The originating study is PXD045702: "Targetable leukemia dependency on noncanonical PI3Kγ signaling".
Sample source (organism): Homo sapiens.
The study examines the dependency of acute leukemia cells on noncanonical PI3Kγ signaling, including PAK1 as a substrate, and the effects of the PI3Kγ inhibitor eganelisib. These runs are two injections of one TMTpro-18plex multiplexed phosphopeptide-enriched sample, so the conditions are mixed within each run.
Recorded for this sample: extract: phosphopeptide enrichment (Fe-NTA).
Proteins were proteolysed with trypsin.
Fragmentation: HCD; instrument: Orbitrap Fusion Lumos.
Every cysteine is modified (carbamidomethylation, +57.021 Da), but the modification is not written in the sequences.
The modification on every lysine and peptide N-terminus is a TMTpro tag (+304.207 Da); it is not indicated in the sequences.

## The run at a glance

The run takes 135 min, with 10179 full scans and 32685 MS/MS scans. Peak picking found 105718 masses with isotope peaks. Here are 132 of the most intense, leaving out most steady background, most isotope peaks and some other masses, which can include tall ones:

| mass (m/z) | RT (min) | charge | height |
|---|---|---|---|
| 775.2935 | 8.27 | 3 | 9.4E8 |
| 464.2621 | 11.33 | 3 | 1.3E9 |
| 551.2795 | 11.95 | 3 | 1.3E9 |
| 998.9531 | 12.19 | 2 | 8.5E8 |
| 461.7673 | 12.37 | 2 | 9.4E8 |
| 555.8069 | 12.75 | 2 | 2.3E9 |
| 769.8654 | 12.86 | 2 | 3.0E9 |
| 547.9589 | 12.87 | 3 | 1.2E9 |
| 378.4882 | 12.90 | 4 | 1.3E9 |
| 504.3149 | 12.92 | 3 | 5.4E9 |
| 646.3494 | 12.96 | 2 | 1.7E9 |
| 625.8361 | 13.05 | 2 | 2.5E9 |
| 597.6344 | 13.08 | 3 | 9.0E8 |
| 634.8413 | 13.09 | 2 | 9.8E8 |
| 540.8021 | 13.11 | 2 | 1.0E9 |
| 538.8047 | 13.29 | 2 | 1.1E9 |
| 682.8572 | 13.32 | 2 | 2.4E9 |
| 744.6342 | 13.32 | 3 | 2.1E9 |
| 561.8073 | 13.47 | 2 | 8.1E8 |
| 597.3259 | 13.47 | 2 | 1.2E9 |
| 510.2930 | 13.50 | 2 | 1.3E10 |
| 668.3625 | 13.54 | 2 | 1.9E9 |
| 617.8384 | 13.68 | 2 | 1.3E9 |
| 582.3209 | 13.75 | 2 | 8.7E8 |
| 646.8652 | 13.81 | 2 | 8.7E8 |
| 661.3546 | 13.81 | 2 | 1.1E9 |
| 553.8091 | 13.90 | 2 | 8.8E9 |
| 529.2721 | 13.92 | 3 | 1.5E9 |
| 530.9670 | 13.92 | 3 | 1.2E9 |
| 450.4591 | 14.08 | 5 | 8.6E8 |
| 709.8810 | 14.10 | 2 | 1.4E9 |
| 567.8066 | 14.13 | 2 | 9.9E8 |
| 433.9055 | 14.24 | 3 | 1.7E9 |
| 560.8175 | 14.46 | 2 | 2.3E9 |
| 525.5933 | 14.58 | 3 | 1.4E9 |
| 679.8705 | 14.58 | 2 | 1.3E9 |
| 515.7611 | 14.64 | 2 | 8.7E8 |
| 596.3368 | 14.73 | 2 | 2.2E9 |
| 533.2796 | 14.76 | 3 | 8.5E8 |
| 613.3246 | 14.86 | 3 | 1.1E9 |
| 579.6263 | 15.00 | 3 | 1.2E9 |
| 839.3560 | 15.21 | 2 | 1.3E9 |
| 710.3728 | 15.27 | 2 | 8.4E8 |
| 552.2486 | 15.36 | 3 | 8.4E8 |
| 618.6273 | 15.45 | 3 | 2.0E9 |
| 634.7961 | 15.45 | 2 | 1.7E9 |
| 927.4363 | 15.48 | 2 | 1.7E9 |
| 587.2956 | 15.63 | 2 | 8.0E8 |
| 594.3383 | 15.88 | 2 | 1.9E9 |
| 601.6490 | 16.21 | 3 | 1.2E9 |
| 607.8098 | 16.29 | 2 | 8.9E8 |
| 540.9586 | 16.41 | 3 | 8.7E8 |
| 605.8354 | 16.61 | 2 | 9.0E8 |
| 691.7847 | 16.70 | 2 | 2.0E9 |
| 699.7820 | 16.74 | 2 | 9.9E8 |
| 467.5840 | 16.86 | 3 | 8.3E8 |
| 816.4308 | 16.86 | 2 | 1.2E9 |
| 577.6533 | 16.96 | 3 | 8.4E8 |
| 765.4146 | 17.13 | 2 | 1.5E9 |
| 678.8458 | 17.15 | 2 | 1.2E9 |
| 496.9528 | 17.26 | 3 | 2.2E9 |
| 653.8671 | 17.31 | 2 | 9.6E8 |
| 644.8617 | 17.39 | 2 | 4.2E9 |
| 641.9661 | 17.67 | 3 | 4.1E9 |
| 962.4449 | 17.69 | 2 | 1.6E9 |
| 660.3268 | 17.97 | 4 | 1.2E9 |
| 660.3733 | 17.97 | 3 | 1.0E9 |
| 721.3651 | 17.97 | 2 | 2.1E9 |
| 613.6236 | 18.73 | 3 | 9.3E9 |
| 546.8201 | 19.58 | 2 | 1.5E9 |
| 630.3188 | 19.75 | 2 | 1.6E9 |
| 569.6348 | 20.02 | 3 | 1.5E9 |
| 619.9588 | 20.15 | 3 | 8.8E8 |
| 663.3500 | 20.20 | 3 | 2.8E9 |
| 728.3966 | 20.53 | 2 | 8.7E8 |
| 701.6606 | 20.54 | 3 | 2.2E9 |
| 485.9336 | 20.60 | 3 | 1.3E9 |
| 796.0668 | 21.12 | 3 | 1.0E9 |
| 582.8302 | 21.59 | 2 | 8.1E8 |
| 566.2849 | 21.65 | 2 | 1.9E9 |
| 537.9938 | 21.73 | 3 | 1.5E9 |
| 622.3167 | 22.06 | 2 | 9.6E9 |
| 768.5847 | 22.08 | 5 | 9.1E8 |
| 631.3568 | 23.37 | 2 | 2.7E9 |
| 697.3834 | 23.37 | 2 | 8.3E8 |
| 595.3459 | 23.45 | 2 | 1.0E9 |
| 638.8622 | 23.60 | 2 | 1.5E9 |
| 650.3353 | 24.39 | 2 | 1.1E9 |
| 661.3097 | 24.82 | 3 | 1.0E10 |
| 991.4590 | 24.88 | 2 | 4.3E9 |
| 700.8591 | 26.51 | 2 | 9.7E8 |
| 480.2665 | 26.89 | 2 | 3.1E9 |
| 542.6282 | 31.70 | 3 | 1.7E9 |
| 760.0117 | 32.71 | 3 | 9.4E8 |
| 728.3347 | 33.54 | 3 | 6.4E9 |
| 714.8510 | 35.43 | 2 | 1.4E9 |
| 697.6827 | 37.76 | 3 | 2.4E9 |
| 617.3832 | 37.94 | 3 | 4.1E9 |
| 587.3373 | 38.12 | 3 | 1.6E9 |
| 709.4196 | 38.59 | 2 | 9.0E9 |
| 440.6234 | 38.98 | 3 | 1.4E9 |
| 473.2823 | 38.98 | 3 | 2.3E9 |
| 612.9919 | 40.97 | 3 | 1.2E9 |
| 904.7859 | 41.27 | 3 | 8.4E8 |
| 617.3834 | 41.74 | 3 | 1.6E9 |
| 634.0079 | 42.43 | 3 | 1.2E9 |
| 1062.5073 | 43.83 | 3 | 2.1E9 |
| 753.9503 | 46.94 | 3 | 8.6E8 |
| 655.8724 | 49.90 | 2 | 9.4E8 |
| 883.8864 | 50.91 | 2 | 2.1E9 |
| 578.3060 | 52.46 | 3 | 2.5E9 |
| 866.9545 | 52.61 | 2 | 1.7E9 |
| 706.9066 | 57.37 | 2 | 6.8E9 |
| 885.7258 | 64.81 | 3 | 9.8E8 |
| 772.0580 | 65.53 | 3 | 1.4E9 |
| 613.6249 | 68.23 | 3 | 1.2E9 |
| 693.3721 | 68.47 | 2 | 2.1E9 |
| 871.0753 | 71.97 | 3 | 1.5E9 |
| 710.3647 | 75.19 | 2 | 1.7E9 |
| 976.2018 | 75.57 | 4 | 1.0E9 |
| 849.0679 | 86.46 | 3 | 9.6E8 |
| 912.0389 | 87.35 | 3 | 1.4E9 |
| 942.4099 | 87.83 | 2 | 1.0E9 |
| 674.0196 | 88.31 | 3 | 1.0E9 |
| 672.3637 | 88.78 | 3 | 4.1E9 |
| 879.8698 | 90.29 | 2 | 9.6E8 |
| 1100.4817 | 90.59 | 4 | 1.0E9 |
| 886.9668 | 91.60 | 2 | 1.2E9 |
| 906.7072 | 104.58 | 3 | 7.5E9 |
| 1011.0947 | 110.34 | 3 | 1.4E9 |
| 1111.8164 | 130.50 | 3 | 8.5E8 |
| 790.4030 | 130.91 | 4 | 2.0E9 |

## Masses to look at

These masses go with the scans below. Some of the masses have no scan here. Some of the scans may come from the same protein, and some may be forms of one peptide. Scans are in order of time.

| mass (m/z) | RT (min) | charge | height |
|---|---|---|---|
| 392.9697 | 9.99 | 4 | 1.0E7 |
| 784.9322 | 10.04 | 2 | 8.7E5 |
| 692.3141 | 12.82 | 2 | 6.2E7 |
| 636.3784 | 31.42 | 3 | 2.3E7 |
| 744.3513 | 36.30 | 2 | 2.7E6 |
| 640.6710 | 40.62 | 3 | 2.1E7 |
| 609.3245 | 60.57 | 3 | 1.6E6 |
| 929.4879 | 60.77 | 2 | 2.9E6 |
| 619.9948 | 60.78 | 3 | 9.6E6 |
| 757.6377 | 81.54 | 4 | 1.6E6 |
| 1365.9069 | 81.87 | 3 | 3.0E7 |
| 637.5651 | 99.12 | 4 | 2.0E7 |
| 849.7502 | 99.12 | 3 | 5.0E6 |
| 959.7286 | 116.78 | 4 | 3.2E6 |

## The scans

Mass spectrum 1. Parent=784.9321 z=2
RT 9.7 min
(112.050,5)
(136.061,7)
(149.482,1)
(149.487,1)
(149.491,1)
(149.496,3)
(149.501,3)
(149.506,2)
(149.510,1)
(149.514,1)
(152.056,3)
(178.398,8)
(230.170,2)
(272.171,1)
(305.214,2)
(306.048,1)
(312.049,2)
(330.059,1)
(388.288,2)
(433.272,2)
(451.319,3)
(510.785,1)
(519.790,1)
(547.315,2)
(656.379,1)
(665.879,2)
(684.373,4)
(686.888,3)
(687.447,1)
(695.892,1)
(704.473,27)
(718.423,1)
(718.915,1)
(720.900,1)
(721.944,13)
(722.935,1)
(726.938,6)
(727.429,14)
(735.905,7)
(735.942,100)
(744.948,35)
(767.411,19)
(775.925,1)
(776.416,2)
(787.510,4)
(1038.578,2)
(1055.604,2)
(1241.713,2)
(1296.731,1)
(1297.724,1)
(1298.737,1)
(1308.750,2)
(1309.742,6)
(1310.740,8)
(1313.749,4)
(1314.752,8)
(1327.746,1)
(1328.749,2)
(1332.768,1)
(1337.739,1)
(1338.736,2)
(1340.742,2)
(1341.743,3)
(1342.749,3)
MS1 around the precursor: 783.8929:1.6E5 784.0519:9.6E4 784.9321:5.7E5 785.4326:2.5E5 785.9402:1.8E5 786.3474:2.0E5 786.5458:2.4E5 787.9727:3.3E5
Annotated peaks: [(451.32, "y1+"), (704.47, "y3+"), (433.27, "b1+"), (547.32, "b2+"), (684.37, "b3+"), (687.45, "y3-NH3+"), (787.51, "y4-H3PO4+"), (767.41, "b4-H3PO4+"), (510.79, "b6-H3PO4++"), (656.38, "a3+"), (735.94, "p-H3PO4++"), (775.93, "p-H2O++"), (776.42, "p-NH3++"), (305.21, "tag ion")]
Putative peptide: QNHT(+79.97)PRK - fairly high, 90%
Source protein: Non-POU domain-containing octamer-binding protein (NONO, Q15233)

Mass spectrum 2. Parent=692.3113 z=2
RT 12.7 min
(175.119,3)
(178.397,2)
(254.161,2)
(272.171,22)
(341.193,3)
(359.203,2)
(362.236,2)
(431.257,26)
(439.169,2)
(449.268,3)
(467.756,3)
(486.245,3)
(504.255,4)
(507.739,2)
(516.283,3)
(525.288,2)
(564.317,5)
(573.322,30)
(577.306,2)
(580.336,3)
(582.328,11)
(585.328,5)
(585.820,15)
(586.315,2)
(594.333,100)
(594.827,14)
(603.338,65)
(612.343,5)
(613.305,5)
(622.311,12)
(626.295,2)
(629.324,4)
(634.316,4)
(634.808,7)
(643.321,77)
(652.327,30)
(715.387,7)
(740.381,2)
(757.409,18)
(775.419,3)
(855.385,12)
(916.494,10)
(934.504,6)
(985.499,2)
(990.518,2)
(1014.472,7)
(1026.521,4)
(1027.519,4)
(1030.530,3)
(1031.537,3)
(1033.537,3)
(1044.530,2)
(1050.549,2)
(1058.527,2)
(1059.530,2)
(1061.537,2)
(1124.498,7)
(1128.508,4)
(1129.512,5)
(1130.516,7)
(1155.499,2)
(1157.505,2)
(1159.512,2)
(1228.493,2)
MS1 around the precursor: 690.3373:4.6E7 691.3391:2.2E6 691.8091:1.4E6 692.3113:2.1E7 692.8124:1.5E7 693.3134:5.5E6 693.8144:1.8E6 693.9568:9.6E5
Annotated peaks: [(175.12, "y1+"), (272.17, "y2+"), (439.17, "y3+"), (855.39, "y6+"), (362.24, "b1+"), (254.16, "y2-H2O+"), (341.19, "y3-H3PO4+"), (504.26, "y4-H3PO4+"), (757.41, "y6-H3PO4+"), (431.26, "b2-H3PO4+"), (1014.47, "b6-H3PO4+"), (507.74, "b6-H3PO4++"), (643.32, "p-H3PO4++")]
Putative peptide: GS(+79.97)PRYS(+79.97)PR - high, 99%
Source protein: Serine/arginine-rich splicing factor 1 (SRSF1, Q07955)

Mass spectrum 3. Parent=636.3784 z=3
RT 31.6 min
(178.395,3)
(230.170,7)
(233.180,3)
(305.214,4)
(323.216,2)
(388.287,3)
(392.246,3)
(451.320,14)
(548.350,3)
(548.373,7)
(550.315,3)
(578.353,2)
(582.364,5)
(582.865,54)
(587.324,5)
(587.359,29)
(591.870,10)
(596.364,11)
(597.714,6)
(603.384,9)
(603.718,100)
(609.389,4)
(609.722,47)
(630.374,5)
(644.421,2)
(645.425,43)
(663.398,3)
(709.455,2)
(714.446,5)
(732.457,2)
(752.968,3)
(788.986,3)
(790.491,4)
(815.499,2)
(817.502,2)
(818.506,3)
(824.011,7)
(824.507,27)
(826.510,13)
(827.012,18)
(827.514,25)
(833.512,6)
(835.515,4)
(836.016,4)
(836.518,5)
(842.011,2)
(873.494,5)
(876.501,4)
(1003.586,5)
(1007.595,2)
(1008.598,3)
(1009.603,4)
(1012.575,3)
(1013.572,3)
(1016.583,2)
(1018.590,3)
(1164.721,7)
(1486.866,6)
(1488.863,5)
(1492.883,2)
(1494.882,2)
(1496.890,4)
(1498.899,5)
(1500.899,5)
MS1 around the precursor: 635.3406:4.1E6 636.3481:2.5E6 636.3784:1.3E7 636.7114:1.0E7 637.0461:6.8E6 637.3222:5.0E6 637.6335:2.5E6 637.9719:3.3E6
Annotated peaks: [(451.32, "y1+"), (548.37, "y2+"), (645.43, "y3+"), (323.22, "y3++"), (392.25, "b1+"), (550.32, "b3+"), (663.40, "b4+"), (548.35, "b5++"), (714.45, "y4-H3PO4+"), (709.46, "y8-H3PO4++"), (1164.72, "b6-H3PO4+"), (582.87, "b6-H3PO4++"), (603.72, "p-H3PO4+++"), (630.37, "p-H2O+++"), (305.21, "tag ion")]
Putative peptide: SGTLKS(+79.97)PPK - high, 99%
Source protein: Rho guanine nucleotide exchange factor 7 (ARHGEF7, Q14155)

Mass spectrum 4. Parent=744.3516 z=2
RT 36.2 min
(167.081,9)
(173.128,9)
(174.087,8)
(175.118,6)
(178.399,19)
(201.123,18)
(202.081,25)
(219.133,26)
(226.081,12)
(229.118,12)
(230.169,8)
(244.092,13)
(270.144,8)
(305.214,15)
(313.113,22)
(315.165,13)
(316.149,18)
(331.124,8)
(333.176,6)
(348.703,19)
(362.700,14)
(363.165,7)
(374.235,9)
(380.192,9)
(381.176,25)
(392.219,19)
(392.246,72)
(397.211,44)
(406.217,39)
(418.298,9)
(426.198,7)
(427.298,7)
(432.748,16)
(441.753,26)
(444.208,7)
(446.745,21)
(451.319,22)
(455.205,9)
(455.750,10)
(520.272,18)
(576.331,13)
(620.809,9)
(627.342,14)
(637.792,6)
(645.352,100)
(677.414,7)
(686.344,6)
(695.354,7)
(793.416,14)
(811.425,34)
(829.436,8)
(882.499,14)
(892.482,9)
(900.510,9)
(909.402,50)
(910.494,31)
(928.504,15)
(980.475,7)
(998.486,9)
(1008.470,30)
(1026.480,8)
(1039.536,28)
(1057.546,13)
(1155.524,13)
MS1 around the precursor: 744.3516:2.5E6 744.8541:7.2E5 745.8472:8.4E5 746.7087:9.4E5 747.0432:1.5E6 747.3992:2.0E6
Annotated peaks: [(219.13, "y2+"), (333.18, "y3+"), (392.25, "b1+"), (576.33, "b3+"), (1026.48, "b7+"), (1155.52, "b8+"), (201.12, "y2-H2O+"), (315.17, "y3-H2O+"), (316.15, "y3-NH3+"), (444.21, "y4-H2O+"), (998.49, "y10-H3PO4+"), (645.35, "b4-H3PO4+"), (829.44, "b6-H3PO4+"), (909.40, "b6-H2O+"), (928.50, "b7-H3PO4+"), (1008.47, "b7-H2O+"), (1057.55, "b8-H3PO4+"), (313.11, "int(ENS-H2O)"), (331.12, "int(ENS)"), (305.21, "tag ion")]
Putative peptide: SPSS(+79.97)PSVENSI - high, 98%
Source protein: Interactor protein for cytohesin exchange factors 1 (IPCEF1, Q8WWN9) (or a close relative)

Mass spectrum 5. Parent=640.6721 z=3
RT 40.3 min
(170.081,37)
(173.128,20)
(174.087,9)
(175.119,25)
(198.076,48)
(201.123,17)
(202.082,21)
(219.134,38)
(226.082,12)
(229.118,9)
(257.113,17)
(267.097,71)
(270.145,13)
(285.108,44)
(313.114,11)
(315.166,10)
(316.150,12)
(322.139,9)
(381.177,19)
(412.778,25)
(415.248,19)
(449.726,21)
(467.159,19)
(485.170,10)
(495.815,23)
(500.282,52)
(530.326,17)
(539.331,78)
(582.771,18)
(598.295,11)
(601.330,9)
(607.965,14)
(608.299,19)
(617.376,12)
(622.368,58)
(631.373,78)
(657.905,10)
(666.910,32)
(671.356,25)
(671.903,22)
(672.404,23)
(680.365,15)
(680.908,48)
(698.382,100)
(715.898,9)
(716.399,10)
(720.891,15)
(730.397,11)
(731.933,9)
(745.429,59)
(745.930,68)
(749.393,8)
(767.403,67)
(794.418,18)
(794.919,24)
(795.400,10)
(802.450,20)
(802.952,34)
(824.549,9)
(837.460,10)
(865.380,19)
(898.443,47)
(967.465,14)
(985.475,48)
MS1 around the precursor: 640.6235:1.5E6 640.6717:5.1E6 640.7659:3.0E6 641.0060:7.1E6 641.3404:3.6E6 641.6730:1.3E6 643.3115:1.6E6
Annotated peaks: [(219.13, "y2+"), (824.55, "b2+"), (412.78, "b2++"), (680.37, "b7++"), (794.42, "b9++"), (201.12, "y2-H2O+"), (315.17, "y3-H2O+"), (316.15, "y3-NH3+"), (495.82, "b4-H3PO4++"), (539.33, "b5-H3PO4++"), (631.37, "b7-H3PO4++"), (671.36, "b7-H2O++"), (680.91, "b8-H3PO4++"), (720.89, "b8-H2O++"), (745.43, "b9-H3PO4++"), (802.45, "b10-H3PO4++"), (745.93, "b9-H3PO4++ iso1"), (794.92, "b9++ iso1"), (802.95, "b10-H3PO4++ iso1")]
Putative peptide: KSPS(+79.97)SPSVENSI - medium, 70% / KSPSS(+79.97)PSVENSI - very low, 25%
The fragments leave the site open.
Source protein: Interactor protein for cytohesin exchange factors 1 (IPCEF1, Q8WWN9) (or a close relative)

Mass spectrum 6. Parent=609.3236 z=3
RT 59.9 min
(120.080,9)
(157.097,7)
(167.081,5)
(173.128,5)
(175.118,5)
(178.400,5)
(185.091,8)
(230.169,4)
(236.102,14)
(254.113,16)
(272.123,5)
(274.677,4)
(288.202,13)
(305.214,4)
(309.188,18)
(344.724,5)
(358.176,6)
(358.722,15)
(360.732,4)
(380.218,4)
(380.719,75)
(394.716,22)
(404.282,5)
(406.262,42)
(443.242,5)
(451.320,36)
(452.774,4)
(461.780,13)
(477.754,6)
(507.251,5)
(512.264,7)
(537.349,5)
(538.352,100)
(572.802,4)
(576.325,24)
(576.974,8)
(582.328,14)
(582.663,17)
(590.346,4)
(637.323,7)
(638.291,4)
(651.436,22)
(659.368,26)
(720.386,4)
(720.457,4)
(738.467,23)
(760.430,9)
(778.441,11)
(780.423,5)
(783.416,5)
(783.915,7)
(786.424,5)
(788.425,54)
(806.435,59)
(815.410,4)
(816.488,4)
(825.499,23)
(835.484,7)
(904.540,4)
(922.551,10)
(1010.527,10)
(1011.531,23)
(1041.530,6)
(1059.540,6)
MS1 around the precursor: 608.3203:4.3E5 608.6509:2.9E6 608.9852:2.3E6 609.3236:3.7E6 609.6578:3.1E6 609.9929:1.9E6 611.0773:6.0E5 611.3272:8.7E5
Annotated peaks: [(451.32, "y1+"), (538.35, "y2+"), (651.44, "y3+"), (738.47, "y4+"), (825.50, "y5+"), (922.55, "y6+"), (461.78, "y6++"), (406.26, "b1+"), (590.35, "b3+"), (720.46, "y4-H2O+"), (360.73, "y4-H2O++"), (904.54, "y6-H2O+"), (452.77, "y6-H2O++"), (659.37, "b4-H3PO4+"), (806.44, "b5-H3PO4+"), (157.10, "int(PS-CO)"), (167.08, "int(PS-H2O)"), (185.09, "int(PS)"), (254.11, "int(PSS-H2O)"), (272.12, "int(PSS)"), (120.08, "immonium F"), (305.21, "tag ion")]
Putative peptide: TPSS(+79.97)FPSSLSK - fairly high, 95%
Source protein: Interactor protein for cytohesin exchange factors 1 (IPCEF1, Q8WWN9) (or a close relative)

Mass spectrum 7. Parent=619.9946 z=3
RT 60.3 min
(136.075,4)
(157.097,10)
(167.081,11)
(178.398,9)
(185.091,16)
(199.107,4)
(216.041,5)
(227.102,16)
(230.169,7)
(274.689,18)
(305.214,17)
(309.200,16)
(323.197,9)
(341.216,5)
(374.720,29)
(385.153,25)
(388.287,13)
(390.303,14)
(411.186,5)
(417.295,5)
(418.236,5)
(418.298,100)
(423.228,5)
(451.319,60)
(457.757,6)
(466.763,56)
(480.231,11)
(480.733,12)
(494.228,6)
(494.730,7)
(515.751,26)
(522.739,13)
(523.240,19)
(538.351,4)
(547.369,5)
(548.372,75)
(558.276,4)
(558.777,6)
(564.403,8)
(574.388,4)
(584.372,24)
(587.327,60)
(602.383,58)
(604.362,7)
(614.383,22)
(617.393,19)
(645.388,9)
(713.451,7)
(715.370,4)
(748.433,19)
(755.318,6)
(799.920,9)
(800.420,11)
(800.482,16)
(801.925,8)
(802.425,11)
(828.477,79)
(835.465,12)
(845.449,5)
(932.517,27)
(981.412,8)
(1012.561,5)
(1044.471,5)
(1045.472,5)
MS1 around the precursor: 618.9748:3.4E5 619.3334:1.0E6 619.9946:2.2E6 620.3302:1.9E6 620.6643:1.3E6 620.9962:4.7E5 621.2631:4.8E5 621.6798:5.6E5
Annotated peaks: [(451.32, "y1+"), (548.37, "y2+"), (274.69, "y2++"), (715.37, "y3+"), (515.75, "y6++"), (418.30, "b1+"), (602.38, "b3+"), (828.48, "b5+"), (1012.56, "b7+"), (617.39, "y3-H3PO4+"), (309.20, "y3-H3PO4++"), (748.43, "y4-H3PO4+"), (374.72, "y4-H3PO4++"), (835.47, "y5-H3PO4+"), (418.24, "y5-H3PO4++"), (932.52, "y6-H3PO4+"), (466.76, "y6-H3PO4++"), (584.37, "b3-H2O+"), (390.30, "a1+"), (574.39, "a3+"), (800.48, "a5+"), (157.10, "int(PS-CO)"), (167.08, "int(PS-H2O)"), (185.09, "int(PS)"), (199.11, "int(PE-CO)"), (227.10, "int(PE)"), (411.19, "int(PSPE)"), (305.21, "tag ion")]
Putative peptide: LPSPEPSMS(+79.97)PK - high, 99%
Source protein: Centriolar coiled-coil protein of 110 kDa (CCP110, O43303)

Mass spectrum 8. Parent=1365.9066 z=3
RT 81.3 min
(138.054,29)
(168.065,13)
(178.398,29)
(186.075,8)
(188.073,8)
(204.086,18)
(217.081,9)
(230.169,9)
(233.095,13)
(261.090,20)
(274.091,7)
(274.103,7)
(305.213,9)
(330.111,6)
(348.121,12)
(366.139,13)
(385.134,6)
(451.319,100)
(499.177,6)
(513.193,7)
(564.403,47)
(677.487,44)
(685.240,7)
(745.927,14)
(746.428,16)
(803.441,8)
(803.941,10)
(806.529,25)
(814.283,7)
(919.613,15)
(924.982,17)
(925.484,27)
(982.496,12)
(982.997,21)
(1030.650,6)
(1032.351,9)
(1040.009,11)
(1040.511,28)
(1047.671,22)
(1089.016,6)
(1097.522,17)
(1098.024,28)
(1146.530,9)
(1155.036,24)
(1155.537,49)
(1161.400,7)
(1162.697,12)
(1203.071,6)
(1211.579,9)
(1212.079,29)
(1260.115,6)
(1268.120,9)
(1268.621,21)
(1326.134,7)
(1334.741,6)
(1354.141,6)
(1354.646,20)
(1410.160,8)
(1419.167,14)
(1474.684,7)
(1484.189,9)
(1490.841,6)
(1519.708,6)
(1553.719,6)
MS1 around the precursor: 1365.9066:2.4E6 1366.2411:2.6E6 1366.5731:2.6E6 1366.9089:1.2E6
Annotated peaks: no assignments
Putative peptide: unassigned

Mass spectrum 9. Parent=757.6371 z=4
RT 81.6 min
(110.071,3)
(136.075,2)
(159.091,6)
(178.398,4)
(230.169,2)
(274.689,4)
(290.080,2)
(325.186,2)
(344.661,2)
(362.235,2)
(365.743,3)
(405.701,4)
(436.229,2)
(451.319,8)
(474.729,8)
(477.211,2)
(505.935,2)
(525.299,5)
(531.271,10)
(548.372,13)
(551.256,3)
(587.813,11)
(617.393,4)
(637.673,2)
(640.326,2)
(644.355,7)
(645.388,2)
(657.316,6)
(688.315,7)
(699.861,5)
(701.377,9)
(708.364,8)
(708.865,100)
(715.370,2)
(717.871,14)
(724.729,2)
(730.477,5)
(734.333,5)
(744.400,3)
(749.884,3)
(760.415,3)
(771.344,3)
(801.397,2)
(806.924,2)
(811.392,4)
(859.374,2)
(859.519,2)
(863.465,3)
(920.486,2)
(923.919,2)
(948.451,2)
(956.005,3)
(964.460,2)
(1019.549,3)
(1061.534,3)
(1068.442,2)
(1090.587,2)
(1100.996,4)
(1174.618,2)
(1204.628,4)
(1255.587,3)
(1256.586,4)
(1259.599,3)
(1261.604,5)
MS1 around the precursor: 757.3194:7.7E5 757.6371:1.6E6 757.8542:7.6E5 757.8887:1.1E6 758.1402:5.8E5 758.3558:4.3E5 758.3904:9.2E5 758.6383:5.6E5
Annotated peaks: [(451.32, "y1+"), (548.37, "y2+"), (274.69, "y2++"), (715.37, "y3+"), (811.39, "b5+"), (948.45, "b6+"), (474.73, "b6++"), (1061.53, "b7+"), (531.27, "b7++"), (1174.62, "b8+"), (587.81, "b8++"), (644.36, "b9++"), (701.38, "b10++"), (806.92, "b12++"), (863.47, "b13++"), (920.49, "b14++"), (956.01, "b15++"), (617.39, "y3-H3PO4+"), (730.48, "y4-H3PO4+"), (365.74, "y4-H3PO4++"), (859.52, "y5-H3PO4+"), (1019.55, "y6-H3PO4+"), (1090.59, "y7-H3PO4+"), (1204.63, "y8-H3PO4+"), (1259.60, "y19-NH3++"), (749.88, "b11-NH3++"), (325.19, "int(NPI)"), (110.07, "immonium H")]
Putative peptide: TSSACHILINNPINACELS(+79.97)PK - high, 99%
Source protein: Centriolar coiled-coil protein of 110 kDa (CCP110, O43303)

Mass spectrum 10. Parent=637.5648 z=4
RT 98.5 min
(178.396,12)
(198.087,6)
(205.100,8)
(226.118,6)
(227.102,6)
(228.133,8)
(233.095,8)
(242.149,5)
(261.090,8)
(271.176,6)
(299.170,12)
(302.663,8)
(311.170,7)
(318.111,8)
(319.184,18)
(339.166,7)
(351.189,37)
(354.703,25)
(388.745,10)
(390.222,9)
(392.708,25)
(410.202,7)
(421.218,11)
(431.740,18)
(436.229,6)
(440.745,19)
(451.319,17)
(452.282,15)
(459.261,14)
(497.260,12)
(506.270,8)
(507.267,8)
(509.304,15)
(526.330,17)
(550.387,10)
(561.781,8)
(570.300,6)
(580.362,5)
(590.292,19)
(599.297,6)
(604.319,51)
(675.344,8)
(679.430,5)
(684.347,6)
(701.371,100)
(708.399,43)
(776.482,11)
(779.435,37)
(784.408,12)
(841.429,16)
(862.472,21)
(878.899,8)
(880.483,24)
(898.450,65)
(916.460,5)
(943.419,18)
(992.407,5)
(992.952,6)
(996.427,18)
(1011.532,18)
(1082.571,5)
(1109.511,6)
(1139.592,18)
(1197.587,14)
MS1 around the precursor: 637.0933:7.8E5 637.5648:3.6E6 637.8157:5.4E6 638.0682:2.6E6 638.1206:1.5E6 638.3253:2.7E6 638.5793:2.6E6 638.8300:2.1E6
Annotated peaks: [(436.23, "y3+"), (507.27, "y4+"), (604.32, "y5+"), (302.66, "y5++"), (701.37, "y6+"), (351.19, "y6++"), (996.43, "y9+"), (1109.51, "y10+"), (452.28, "b1+"), (509.30, "b2+"), (708.40, "b4+"), (779.44, "b5+"), (880.48, "b6+"), (1011.53, "b7+"), (1197.59, "b9+"), (684.35, "y6-NH3+"), (784.41, "y7-H3PO4+"), (392.71, "y7-H3PO4++"), (841.43, "y8-H3PO4+"), (421.22, "y8-H3PO4++"), (898.45, "y9-H3PO4+"), (506.27, "y10-H3PO4++"), (1082.57, "y11-H3PO4+"), (1139.59, "y12-H3PO4+"), (570.30, "y12-H3PO4++"), (862.47, "b6-H2O+"), (205.10, "int(TM-CO)"), (228.13, "int(GIG)"), (233.10, "int(TM)"), (242.15, "int(IGA)"), (261.09, "int(ME)"), (299.17, "int(GIGA)"), (318.11, "int(MEG)")]
Putative peptide: FGQAATMEGIGAIGGT(+79.97)PPAFNR - high, 99%
Source protein: Non-POU domain-containing octamer-binding protein (NONO, Q15233)

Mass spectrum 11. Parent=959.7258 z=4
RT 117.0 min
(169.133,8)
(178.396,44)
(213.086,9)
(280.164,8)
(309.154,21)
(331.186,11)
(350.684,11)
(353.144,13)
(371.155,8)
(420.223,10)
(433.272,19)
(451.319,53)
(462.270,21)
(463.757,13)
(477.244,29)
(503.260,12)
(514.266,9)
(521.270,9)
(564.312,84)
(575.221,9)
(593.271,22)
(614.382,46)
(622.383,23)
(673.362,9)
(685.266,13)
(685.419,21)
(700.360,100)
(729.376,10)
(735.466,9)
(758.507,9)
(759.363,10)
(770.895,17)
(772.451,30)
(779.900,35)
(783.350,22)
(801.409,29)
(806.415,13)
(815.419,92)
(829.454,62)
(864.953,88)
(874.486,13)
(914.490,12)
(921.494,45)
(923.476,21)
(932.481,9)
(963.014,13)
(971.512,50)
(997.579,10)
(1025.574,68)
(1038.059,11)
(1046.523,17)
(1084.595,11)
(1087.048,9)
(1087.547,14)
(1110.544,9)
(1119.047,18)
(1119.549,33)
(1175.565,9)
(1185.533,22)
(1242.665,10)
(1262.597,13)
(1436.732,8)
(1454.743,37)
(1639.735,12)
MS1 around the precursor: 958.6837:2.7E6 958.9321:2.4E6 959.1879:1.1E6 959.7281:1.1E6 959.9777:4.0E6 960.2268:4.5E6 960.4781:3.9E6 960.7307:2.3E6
Annotated peaks: [(700.36, "y6+"), (350.68, "y6++"), (801.41, "y7+"), (914.49, "y8+"), (971.51, "y9+"), (1084.60, "y10+"), (1242.67, "y12+"), (1454.74, "y14+"), (1119.05, "y22++"), (433.27, "b2+"), (564.31, "b3+"), (829.45, "b6+"), (1025.57, "b8+"), (1436.73, "y14-H2O+"), (997.58, "a8+"), (371.16, "int(PDGT)"), (420.22, "int(PAPPG)"), (462.27, "int(PPAPV)"), (521.27, "int(PPGPAT)"), (575.22, "int(PAGT(+79.97)PA)"), (1119.55, "y22++ iso1")]
Putative peptide: GAMPPAPVPAGT(+79.97)PAPPGPATMMPDGTLGLTPPTTER - fairly high, 90%
Source protein: Non-POU domain-containing octamer-binding protein (NONO, Q15233)

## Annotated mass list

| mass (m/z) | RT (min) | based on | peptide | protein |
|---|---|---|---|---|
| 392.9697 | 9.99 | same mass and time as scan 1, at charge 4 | QNHT(+79.97)PRK | NONO |
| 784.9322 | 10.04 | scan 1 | QNHT(+79.97)PRK | NONO |
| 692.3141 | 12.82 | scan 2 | GS(+79.97)PRYS(+79.97)PR | SRSF1 |
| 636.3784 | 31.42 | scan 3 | SGTLKS(+79.97)PPK | ARHGEF7 |
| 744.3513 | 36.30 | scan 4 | SPSS(+79.97)PSVENSI | IPCEF1 (or a close relative) |
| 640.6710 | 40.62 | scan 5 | KSPS(+79.97)SPSVENSI (site uncertain) | IPCEF1 (or a close relative) |
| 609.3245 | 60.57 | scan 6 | TPSS(+79.97)FPSSLSK | IPCEF1 (or a close relative) |
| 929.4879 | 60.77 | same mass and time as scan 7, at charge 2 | LPSPEPSMS(+79.97)PK | CCP110 |
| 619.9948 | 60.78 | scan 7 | LPSPEPSMS(+79.97)PK | CCP110 |
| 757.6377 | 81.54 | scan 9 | TSSACHILINNPINACELS(+79.97)PK | CCP110 |
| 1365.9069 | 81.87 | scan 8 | unassigned | - |
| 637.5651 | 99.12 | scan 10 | FGQAATMEGIGAIGGT(+79.97)PPAFNR | NONO |
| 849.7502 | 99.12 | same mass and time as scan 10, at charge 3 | FGQAATMEGIGAIGGT(+79.97)PPAFNR | NONO |
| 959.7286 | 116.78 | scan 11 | GAMPPAPVPAGT(+79.97)PAPPGPATMMPDGTLGLTPPTTER | NONO |

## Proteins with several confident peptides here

- Scans 1, 10 and 11: 3 peptides of Non-POU domain-containing octamer-binding protein (NONO, Q15233). These scans cover residues 12-18 and 399-456 of its 471 residues.
- Scans 4, 5 and 6: 3 peptides of Interactor protein for cytohesin exchange factors 1 (IPCEF1, Q8WWN9). These scans cover residues 206-216 and 426-437 of its 437 residues. Each could also come from a close relative.
- Scans 7 and 9: 2 peptides of Centriolar coiled-coil protein of 110 kDa (CCP110, O43303). These scans cover residues 364-374 and 382-402 of its 1012 residues.